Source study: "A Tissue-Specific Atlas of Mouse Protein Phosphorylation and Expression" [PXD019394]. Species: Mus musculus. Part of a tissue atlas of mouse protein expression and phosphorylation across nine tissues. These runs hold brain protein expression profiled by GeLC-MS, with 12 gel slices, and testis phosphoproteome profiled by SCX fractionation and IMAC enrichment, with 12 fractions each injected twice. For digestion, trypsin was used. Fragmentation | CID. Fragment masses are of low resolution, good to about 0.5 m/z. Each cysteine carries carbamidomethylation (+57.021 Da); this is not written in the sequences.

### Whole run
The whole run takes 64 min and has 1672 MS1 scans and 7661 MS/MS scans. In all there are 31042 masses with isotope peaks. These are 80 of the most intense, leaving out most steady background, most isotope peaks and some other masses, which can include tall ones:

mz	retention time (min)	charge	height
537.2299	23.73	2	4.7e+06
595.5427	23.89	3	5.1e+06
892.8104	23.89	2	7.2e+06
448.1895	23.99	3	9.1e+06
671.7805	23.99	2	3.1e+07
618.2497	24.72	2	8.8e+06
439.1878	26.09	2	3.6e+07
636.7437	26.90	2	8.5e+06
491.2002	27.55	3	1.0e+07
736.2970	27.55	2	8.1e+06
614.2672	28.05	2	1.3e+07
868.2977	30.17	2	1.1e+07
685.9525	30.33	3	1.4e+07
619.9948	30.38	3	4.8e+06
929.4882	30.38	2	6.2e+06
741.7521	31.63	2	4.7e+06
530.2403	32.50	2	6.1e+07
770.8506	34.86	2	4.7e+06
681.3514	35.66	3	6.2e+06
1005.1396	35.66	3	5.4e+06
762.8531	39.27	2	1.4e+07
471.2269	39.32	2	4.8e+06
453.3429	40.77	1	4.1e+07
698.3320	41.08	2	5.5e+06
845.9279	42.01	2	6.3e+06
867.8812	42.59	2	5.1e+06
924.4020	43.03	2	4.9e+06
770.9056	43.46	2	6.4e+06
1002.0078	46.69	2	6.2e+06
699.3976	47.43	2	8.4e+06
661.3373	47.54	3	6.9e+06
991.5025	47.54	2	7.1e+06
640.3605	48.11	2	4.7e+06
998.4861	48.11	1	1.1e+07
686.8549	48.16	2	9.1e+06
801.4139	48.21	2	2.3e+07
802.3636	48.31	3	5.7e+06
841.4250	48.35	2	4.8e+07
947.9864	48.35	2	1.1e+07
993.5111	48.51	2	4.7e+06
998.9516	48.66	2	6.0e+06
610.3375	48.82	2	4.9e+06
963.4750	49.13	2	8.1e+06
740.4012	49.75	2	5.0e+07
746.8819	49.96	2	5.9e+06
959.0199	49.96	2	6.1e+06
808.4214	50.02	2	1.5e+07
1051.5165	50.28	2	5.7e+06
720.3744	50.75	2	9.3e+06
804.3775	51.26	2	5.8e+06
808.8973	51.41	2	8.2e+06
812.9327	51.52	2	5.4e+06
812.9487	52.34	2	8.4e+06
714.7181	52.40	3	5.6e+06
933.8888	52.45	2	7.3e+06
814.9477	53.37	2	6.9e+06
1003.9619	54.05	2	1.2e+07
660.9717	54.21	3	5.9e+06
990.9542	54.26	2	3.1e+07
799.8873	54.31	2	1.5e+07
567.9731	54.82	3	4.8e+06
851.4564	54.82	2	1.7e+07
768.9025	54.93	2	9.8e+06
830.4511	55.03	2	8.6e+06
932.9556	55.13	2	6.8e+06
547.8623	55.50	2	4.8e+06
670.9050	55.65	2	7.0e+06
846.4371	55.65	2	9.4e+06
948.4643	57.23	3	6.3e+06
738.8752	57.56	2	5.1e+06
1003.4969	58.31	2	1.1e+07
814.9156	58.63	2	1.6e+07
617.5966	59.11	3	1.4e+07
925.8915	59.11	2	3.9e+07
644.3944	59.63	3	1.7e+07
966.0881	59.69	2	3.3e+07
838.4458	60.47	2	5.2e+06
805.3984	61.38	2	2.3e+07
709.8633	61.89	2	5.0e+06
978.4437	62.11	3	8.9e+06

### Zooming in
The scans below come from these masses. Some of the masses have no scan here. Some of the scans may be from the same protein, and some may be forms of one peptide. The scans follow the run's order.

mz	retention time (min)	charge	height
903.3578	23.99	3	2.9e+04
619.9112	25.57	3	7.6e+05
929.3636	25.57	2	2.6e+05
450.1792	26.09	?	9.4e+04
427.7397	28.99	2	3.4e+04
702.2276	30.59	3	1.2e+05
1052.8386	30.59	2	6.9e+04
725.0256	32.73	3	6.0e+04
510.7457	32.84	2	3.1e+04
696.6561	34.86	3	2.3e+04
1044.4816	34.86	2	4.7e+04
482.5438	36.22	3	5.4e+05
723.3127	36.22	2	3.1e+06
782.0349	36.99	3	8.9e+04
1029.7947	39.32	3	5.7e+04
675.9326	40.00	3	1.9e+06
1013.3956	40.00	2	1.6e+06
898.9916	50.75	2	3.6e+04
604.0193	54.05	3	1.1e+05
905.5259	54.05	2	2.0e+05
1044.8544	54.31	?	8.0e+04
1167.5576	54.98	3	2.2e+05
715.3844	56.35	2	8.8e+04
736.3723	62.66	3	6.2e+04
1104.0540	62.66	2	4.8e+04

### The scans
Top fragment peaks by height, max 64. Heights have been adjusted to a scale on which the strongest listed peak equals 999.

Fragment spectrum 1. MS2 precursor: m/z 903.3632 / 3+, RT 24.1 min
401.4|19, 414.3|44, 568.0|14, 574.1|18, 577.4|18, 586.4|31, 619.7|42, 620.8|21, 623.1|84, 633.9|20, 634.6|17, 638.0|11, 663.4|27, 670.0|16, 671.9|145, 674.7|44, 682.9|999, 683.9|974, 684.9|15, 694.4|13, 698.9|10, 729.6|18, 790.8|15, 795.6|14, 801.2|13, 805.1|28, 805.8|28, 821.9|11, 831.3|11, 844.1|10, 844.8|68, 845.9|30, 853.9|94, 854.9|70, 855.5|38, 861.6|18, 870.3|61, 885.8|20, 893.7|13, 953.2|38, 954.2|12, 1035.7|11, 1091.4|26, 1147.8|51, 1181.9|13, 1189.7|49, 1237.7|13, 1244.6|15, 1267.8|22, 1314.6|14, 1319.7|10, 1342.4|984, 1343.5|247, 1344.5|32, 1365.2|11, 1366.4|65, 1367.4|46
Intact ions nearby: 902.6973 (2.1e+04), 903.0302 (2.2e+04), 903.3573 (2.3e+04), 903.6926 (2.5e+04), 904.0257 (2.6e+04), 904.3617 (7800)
Matched peaks: none
First choice: no peptide assigned

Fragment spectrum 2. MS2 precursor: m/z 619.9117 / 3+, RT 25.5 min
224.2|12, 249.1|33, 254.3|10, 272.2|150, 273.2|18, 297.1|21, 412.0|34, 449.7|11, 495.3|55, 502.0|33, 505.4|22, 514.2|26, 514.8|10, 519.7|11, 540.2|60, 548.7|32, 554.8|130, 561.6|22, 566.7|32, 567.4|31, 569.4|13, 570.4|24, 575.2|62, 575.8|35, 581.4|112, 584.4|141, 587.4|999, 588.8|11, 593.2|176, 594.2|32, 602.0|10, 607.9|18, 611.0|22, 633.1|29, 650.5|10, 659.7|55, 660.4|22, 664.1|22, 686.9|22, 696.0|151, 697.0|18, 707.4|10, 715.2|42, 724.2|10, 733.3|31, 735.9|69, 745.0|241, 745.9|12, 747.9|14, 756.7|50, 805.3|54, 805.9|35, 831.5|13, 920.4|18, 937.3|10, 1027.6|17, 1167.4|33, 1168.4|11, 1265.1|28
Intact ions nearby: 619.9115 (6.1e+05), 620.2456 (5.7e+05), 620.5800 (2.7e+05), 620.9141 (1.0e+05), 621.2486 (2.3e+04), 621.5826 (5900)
Matched peaks: 272.2 y2; 593.2 y5; 297.1 y5²⁺; 659.7 y11²⁺; 805.3 y13²⁺; 249.1 b2; 412.0 b3; 540.2 b4; 514.2 b8²⁺; 495.3 y5-H3PO4; 575.2 y5-H2O; 733.3 y7-H3PO4; 611.0 y11-H3PO4²⁺; 505.4 b8-H2O²⁺; 548.7 b9-H3PO4²⁺; 584.4 b10-H3PO4²⁺; 745.0 b13-H3PO4²⁺; 587.4 parent-H3PO4³⁺; 594.2 y5 M+1
First choice: (pyro)-QHYQKETES(ph)APGS(ph)PR (0.98)
Protein: La-related protein 1 (Larp1, Q6ZQ58)

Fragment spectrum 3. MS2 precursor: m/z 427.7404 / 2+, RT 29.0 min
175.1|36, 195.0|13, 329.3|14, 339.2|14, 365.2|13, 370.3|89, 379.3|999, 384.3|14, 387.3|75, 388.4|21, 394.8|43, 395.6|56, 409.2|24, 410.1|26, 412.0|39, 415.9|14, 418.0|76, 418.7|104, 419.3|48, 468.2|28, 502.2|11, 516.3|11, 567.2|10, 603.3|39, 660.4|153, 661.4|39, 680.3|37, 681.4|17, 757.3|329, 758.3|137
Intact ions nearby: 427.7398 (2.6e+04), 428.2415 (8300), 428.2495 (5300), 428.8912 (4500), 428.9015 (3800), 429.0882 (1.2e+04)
Matched peaks: none
First choice: no peptide assigned

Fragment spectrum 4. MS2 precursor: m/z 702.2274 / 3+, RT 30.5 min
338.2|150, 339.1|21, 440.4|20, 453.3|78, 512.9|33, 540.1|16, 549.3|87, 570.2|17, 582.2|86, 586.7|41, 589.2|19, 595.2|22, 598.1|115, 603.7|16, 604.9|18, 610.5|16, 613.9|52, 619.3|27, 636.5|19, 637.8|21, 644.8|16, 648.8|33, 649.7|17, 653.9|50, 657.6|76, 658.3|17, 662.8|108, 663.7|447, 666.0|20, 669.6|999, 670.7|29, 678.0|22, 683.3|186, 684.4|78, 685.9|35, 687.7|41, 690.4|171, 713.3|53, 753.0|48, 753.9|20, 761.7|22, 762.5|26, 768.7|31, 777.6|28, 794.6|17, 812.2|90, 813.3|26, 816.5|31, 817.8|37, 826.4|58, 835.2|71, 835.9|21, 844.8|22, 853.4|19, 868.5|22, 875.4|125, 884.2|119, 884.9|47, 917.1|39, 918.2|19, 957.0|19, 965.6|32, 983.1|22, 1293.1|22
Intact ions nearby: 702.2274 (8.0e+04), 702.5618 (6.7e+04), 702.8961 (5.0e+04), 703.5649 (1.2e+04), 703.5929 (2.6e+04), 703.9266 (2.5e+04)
Matched peaks: 338.2 y2; 453.3 y3; 582.2 y4; 683.3 y5; 812.2 y6; 619.3 y9²⁺; 983.1 b8; 762.5 b12²⁺; 884.2 b14²⁺; 512.9 y8-H3PO4²⁺; 662.8 b11-H3PO4²⁺; 713.3 b12-H3PO4²⁺; 777.6 b13-H3PO4²⁺; 835.2 b14-H3PO4²⁺; 875.4 b14-H2O²⁺; 598.1 b5-H3PO4 or b10-H3PO4²⁺; 669.6 parent-H3PO4³⁺; 684.4 y5 M+1; 813.3 y6 M+1
First choice: FHDS(ph)EGDDT(ph)EETEDYR (0.99)
Protein: Bcl-2-associated transcription factor 1 (Bclaf1, Q8K019)

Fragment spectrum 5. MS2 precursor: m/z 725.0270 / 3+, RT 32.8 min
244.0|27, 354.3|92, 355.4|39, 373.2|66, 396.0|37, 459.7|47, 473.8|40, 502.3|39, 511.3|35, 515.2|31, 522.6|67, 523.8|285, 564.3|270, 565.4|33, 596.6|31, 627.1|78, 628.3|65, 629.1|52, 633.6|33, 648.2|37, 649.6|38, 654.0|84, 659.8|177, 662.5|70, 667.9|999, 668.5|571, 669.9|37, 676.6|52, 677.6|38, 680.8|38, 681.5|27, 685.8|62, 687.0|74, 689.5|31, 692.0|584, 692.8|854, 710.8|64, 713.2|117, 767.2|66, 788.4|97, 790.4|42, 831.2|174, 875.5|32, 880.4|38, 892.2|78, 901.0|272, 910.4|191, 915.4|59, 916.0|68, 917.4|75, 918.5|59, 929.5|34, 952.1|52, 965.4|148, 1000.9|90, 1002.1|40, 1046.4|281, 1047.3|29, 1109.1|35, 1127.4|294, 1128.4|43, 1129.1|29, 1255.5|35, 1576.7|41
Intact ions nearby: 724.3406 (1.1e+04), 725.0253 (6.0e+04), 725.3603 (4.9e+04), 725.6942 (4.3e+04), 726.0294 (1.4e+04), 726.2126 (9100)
Matched peaks: 244.0 y2; 373.2 y3; 788.4 y8; 917.4 y9; 1127.4 y11; 564.3 y11²⁺; 1255.5 y12; 692.8 y13²⁺; 910.4 y17²⁺; 659.8 y18³⁺; 354.3 b3; 662.5 b6; 790.4 b7; 1046.4 b9; 523.8 b9²⁺; 901.0 b17²⁺; 965.4 b18²⁺; 511.3 y5-H2O; 1047.3 b9 M+1; 1128.4 y11 M+1
First choice: (carb)-GPRPPNQQQPIEGSDGVEPK (0.35)
Protein: Y box protein 2 (Ybx2, B2RUF0), if the peptide is right

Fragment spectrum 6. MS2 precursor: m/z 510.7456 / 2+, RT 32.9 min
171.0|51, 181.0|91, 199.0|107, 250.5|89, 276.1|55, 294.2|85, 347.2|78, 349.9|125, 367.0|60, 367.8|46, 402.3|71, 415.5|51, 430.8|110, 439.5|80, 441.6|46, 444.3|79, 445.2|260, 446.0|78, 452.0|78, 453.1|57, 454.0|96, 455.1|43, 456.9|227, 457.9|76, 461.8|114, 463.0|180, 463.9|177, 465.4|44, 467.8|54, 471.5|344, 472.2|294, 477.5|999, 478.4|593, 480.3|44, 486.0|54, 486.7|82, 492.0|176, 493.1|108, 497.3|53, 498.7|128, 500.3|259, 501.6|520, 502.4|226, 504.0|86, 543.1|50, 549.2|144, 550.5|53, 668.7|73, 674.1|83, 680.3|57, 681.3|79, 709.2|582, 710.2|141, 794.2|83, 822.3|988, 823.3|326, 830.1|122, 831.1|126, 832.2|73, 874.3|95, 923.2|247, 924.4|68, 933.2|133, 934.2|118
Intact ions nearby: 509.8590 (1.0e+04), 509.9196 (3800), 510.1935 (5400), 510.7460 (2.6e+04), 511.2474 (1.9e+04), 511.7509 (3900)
Matched peaks: 276.1 y2; 347.2 y3; 549.2 y5; 709.2 y6; 822.3 y7; 199.0 b2; 472.2 b4; 543.1 b5; 674.1 b6; 874.3 b8; 181.0 b2-H2O; 294.2 b3-H2O; 171.0 a2; 501.6 parent-H2O²⁺; 710.2 y6 M+1; 823.3 y7 M+1
First choice: PTLCAMAEK (0.99)
Protein: Aldo-keto reductase family 1, member C-like (Akr1cl, Q3UXL1)

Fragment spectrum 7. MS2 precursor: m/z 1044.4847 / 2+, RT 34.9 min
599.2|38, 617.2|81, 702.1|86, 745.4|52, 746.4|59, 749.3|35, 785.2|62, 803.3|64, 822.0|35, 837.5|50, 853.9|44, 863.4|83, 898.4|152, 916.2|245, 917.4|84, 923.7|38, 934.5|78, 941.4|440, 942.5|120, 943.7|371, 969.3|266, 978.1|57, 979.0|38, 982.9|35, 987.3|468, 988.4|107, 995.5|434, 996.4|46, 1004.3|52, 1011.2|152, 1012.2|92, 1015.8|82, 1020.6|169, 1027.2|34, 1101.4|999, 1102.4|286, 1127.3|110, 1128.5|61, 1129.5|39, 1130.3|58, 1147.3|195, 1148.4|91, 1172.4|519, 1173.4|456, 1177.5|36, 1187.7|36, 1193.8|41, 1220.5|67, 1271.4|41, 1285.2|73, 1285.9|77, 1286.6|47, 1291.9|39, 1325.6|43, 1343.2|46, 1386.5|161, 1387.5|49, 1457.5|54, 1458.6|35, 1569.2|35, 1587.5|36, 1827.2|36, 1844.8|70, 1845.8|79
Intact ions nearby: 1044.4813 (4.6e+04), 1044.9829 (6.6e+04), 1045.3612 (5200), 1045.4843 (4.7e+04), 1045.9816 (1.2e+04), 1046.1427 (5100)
Matched peaks: 617.2 y6; 745.4 y7; 941.4 y9; 1101.4 y10; 1172.4 y11; 1386.5 y13; 1457.5 y14; 837.5 y16²⁺; 943.7 y18²⁺; 702.1 b7; 803.3 b8; 916.2 b9; 987.3 b10; 1147.3 b11; 1844.8 b18; 599.2 y6-H2O; 785.2 b8-H2O; 898.4 b9-H2O; 969.3 b10-H2O; 1130.3 b11-NH3; 942.5 y9 M+1; 988.4 b10 M+1; 1102.4 y10 M+1; 1148.4 b11 M+1; 1173.4 y11 M+1; 1387.5 y13 M+1; 1458.6 y14 M+1; 1845.8 b18 M+1
First choice: SDPDSEATLACPVQTSGQPK (0.99)
Protein: Rho GTPase-activating protein 29 (Arhgap29, Q8CGF1)

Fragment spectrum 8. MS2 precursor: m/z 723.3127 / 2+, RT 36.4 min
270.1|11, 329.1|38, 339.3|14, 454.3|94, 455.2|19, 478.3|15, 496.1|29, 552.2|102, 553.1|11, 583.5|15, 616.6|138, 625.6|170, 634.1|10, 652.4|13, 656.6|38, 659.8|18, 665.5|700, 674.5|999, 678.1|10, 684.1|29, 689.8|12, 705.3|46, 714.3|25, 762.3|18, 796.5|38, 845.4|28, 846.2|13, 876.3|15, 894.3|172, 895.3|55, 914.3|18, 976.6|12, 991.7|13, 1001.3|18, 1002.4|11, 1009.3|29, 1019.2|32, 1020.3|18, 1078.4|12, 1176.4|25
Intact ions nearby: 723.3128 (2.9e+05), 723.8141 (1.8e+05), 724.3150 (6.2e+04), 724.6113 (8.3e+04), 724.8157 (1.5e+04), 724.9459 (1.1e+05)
Matched peaks: 329.1 y3; 496.1 y4; 684.1 y6; 894.3 y8; 1009.3 y9; 1176.4 y10; 552.2 b4; 762.3 b6; 796.5 y8-H3PO4; 1078.4 y10-H3PO4; 339.3 b3-H3PO4; 454.3 b4-H3PO4; 845.4 b7-H2O; 1019.2 b9-H3PO4; 674.5 parent-H3PO4²⁺; 714.3 parent-H2O²⁺; 455.2 b4-H3PO4 M+1; 553.1 b4 M+1; 895.3 y8 M+1; 1020.3 b9-H3PO4 M+1
First choice: RIS(ph)DPLTSS(ph)PGR (0.95)
Protein: DNA replication licensing factor MCM2 (Mcm2, P97310)

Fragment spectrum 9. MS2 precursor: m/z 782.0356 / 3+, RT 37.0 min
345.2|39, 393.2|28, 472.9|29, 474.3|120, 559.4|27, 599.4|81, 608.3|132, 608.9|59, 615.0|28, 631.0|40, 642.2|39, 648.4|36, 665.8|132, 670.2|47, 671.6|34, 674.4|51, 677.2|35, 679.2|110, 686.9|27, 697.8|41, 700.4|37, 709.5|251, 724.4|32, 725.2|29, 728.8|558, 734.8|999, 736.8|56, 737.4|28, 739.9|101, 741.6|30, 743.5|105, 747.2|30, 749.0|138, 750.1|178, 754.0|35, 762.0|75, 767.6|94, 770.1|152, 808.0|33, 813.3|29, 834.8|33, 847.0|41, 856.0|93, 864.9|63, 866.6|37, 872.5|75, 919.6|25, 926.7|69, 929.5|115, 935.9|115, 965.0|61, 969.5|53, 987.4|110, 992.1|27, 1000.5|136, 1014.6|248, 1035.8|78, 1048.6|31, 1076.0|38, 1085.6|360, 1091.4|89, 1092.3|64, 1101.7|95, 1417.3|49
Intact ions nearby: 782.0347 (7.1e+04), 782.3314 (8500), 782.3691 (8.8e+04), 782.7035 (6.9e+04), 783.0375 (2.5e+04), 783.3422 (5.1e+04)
Matched peaks: 345.2 y3; 474.3 y4; 393.2 y7²⁺; 872.5 y8; 987.4 y9; 1101.7 y21²⁺; 734.8 y21³⁺; 679.2 b13²⁺; 736.8 b14²⁺; 935.9 b18²⁺; 1000.5 b19²⁺; 1085.6 b21²⁺; 969.5 y9-H2O
First choice: (carb)-VPKDEQGSAADSEDSPTIEAVR (0.75)
Protein: Delta-aminolevulinic acid dehydratase (Alad, P10518), if the peptide is right

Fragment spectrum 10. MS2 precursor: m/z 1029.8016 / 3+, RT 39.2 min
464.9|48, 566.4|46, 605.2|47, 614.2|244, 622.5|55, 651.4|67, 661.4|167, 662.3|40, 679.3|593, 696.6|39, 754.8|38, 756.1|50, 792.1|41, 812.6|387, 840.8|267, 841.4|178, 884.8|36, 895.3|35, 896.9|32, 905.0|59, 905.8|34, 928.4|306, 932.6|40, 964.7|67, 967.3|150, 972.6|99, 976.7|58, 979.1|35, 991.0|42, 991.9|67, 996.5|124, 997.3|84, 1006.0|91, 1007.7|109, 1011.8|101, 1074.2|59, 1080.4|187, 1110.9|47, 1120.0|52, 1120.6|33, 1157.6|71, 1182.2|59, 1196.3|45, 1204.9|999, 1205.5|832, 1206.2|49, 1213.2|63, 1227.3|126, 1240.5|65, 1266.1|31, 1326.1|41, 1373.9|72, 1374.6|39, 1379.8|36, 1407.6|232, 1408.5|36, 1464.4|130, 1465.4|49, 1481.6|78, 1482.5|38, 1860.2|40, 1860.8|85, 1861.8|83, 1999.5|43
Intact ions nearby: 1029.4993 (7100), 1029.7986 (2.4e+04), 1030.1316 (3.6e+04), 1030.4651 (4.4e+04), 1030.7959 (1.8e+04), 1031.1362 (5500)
Matched peaks: none
First choice: no confident match

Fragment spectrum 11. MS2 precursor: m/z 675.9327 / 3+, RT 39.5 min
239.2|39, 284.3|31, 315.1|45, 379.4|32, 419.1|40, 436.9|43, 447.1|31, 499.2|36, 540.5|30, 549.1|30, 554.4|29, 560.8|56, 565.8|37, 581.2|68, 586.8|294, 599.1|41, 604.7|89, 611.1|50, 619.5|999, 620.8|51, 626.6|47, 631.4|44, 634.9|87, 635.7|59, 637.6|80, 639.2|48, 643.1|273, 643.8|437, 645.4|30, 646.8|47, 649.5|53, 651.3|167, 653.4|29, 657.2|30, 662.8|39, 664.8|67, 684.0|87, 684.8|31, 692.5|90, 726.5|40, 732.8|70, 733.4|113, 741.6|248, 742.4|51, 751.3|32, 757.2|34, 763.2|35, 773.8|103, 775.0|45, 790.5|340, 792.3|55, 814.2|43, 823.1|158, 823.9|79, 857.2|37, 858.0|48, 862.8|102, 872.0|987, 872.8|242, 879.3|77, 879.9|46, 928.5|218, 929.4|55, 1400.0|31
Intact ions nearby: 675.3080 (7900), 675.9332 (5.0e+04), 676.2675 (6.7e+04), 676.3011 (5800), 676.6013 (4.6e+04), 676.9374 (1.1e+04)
Matched peaks: 499.2 y4; 379.4 y6²⁺; 436.9 y7²⁺; 565.8 y9²⁺; 649.5 y10²⁺; 732.8 y11²⁺; 790.5 y12²⁺; 872.0 y13²⁺; 928.5 y14²⁺; 619.5 y14³⁺; 284.3 b3; 684.0 y11-H3PO4²⁺; 741.6 y12-H3PO4²⁺; 823.1 y13-H3PO4²⁺; 862.8 y13-H2O²⁺; 631.4 b6-H3PO4; 643.8 parent-H3PO4³⁺
First choice: GLLYDS(ph)S(ph)EEDEERPAR (0.98)
Protein: DNA replication licensing factor MCM2 (Mcm2, P97310)

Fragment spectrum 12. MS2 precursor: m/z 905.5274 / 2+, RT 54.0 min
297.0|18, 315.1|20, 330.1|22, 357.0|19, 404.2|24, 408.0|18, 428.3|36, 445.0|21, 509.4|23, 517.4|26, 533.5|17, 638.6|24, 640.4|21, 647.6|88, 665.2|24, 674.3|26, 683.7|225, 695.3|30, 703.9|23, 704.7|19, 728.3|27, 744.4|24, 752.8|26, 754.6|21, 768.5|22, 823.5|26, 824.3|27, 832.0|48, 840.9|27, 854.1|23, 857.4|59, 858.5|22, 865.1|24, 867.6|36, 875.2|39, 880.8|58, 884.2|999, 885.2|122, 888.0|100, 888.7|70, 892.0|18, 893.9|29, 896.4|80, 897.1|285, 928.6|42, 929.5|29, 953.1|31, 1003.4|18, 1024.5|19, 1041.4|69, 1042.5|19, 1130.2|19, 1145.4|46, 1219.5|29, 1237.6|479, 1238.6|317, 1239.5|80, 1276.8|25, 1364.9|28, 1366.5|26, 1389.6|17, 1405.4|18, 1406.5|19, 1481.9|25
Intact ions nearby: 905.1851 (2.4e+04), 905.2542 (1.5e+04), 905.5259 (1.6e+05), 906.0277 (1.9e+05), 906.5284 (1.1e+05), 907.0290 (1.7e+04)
Matched peaks: 404.2 y4; 517.4 y5; 744.4 y7; 857.4 y8; 928.6 y9; 1041.4 y10; 1237.6 y12; 683.7 y13²⁺; 445.0 b4; 647.6 b12²⁺; 1406.5 b13; 1219.5 y12-H2O; 896.4 parent-H2O²⁺; 858.5 y8 M+1; 929.5 y9 M+1; 1042.5 y10 M+1; 1238.6 y12 M+1
First choice: (carb)-SQADKPVLAIQVLGTVK (0.85)
Protein: Y box protein 2 (Ybx2, B2RUF0)

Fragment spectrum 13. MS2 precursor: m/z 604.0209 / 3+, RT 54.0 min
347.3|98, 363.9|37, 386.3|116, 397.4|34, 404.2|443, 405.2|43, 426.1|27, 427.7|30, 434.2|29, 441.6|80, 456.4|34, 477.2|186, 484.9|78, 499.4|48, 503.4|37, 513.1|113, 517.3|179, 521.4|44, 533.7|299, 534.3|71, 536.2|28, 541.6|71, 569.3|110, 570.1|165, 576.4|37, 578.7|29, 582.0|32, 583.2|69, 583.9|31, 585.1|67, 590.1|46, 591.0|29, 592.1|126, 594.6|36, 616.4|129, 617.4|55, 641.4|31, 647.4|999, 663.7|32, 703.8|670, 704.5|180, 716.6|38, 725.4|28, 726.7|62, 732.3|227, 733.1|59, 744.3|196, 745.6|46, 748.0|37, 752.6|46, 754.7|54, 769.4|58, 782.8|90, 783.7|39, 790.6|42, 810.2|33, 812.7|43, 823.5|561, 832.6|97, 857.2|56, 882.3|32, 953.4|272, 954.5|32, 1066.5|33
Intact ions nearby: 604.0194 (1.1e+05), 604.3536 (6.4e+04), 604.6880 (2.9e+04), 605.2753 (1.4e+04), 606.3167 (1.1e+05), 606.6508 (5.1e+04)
Matched peaks: none
First choice: no confident match

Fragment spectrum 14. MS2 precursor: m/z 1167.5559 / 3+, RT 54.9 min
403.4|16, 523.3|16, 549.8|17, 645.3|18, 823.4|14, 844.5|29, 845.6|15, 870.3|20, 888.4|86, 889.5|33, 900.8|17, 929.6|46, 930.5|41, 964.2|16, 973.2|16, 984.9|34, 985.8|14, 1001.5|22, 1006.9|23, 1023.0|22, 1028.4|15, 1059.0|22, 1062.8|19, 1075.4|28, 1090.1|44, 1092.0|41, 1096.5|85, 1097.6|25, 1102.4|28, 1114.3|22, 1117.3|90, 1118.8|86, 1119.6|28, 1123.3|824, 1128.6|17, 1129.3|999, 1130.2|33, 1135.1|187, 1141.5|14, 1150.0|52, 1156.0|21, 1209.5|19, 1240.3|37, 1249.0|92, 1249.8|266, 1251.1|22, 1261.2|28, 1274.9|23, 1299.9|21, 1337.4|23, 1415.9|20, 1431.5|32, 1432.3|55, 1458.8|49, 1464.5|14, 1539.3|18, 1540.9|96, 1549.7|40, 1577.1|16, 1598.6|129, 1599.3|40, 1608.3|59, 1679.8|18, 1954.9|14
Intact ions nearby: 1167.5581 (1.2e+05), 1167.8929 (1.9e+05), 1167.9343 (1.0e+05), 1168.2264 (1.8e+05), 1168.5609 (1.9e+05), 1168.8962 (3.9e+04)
Matched peaks: 844.5 y15²⁺; 929.6 y17²⁺; 1249.0 y24²⁺; 1006.9 y28³⁺; 1549.7 b29²⁺; 1240.3 y24-H2O²⁺; 1118.8 y31-H2O³⁺; 1458.8 b14-H3PO4; 1096.5 b22-H3PO4²⁺; 1540.9 b29-H2O²⁺; 1598.6 b30-H2O²⁺ or b30-NH3²⁺; 1135.1 parent-H3PO4³⁺
First choice: EVS(ph)SRPST(ph)PGLSVVSGISATSEDIPNKIEDLR (0.25); else EVSS(ph)RPST(ph)PGLSVVSGISATSEDIPNKIEDLR (0.20); else EVS(ph)SRPS(ph)TPGLSVVSGISATSEDIPNKIEDLR (0.10); else EVSSRPS(ph)T(ph)PGLSVVSGISATSEDIPNKIEDLR (0.05)
Protein: GTPase-activating protein and VPS9 domain-containing protein 1 (Gapvd1, Q6PAR5), if the peptide is right

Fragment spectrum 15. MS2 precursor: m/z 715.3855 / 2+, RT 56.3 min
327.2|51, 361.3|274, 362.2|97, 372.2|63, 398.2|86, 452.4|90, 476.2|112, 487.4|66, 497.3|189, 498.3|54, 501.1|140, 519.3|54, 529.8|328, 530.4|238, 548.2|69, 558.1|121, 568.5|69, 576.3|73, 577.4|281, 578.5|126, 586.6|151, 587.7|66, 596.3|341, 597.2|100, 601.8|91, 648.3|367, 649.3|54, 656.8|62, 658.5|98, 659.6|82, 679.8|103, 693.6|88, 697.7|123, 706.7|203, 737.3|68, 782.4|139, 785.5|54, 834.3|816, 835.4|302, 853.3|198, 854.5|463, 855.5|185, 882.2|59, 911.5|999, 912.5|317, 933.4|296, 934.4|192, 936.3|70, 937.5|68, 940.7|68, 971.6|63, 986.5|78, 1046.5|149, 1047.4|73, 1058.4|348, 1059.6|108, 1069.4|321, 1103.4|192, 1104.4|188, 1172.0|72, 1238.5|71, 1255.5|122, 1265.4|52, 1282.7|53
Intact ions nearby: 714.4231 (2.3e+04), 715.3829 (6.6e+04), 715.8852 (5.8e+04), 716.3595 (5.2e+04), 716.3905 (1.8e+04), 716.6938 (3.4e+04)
Matched peaks: 361.3 y2; 476.2 y3; 577.4 y4; 648.3 y5; 834.3 y6; 933.4 y7; 1046.5 y8; 1103.4 y9; 601.8 y10²⁺; 327.2 b4; 497.3 b6; 596.3 b7; 782.4 b8; 853.3 b9; 1069.4 b11; 1255.5 b12; 568.5 a7; 362.2 y2 M+1; 498.3 b6 M+1; 578.5 y4 M+1; 597.2 b7 M+1; 649.3 y5 M+1; 835.4 y6 M+1; 934.4 y7 M+1; 1047.4 y8 M+1
First choice: VGAVGLVWATDWR (0.99)
Protein: Cytochrome b-c1 complex subunit 10 (Uqcr11, Q9CPX8)

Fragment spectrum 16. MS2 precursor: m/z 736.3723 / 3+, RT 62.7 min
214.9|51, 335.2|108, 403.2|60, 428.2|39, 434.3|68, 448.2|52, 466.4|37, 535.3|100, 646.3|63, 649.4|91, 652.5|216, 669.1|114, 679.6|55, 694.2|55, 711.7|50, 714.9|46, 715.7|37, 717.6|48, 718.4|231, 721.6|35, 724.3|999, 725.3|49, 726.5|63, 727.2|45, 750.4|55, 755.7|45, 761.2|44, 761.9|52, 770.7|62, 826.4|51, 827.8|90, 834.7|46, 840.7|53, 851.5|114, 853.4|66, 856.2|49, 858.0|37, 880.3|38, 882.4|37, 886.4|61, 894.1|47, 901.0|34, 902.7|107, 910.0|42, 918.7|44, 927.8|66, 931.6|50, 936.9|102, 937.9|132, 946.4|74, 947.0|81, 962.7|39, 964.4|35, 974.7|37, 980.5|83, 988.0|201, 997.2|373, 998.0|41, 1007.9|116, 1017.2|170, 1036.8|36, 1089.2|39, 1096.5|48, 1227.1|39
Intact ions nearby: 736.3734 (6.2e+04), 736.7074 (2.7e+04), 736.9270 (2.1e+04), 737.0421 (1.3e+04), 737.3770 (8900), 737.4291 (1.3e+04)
Matched peaks: 335.2 y2; 448.2 y3; 535.3 y4; 649.4 y5; 750.4 y6; 851.5 y7; 980.5 y8; 997.2 y18²⁺; 403.2 b4; 936.9 b18²⁺; 1017.2 b19²⁺; 988.0 y18-H2O²⁺; 827.8 b16-H2O²⁺; 1007.9 b19-H2O²⁺
First choice: TLTSPLDLAMALETTNSLCR (0.99)
Protein: SURP and G-patch domain-containing protein 2 (Sugp2, Q8CH09)

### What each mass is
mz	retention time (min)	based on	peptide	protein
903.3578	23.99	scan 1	no label	-
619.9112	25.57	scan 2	(pyro)-QHYQKETES(ph)APGS(ph)PR	Larp1
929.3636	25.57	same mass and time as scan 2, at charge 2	(pyro)-QHYQKETES(ph)APGS(ph)PR	Larp1
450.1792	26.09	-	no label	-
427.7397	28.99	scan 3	no label	-
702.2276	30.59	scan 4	FHDS(ph)EGDDT(ph)EETEDYR	Bclaf1
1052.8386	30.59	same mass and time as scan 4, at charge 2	FHDS(ph)EGDDT(ph)EETEDYR	Bclaf1
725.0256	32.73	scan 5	(carb)-GPRPPNQQQPIEGSDGVEPK (only a guess)	Ybx2, if the peptide is right
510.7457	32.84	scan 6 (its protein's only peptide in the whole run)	PTLCAMAEK	Akr1cl (rests on one peptide)
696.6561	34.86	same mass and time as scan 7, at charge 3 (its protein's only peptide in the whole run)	SDPDSEATLACPVQTSGQPK	Arhgap29 (rests on one peptide)
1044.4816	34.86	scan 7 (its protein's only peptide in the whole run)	SDPDSEATLACPVQTSGQPK	Arhgap29 (rests on one peptide)
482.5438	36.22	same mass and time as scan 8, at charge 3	RIS(ph)DPLTSS(ph)PGR	Mcm2
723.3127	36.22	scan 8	RIS(ph)DPLTSS(ph)PGR	Mcm2
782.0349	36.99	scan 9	(carb)-VPKDEQGSAADSEDSPTIEAVR (uncertain)	Alad, if the peptide is right
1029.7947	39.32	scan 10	no label	-
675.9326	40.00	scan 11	GLLYDS(ph)S(ph)EEDEERPAR	Mcm2
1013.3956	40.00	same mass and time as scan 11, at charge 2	GLLYDS(ph)S(ph)EEDEERPAR	Mcm2
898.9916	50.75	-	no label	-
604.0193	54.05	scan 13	no label	-
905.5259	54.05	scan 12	(carb)-SQADKPVLAIQVLGTVK	Ybx2
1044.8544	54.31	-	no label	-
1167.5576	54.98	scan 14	EVS(ph)SRPST(ph)PGLSVVSGISATSEDIPNKIEDLR (only a guess)	Gapvd1, if the peptide is right
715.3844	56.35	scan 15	VGAVGLVWATDWR	Uqcr11
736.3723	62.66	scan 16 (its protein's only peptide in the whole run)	TLTSPLDLAMALETTNSLCR	Sugp2 (rests on one peptide)
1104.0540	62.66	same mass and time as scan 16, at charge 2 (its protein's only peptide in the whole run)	TLTSPLDLAMALETTNSLCR	Sugp2 (rests on one peptide)

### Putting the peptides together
- Scans 8 and 11: 2 peptides of DNA replication licensing factor MCM2 (Mcm2, P97310). These scans cover residues 19-30 and 134-149 of its 904 residues.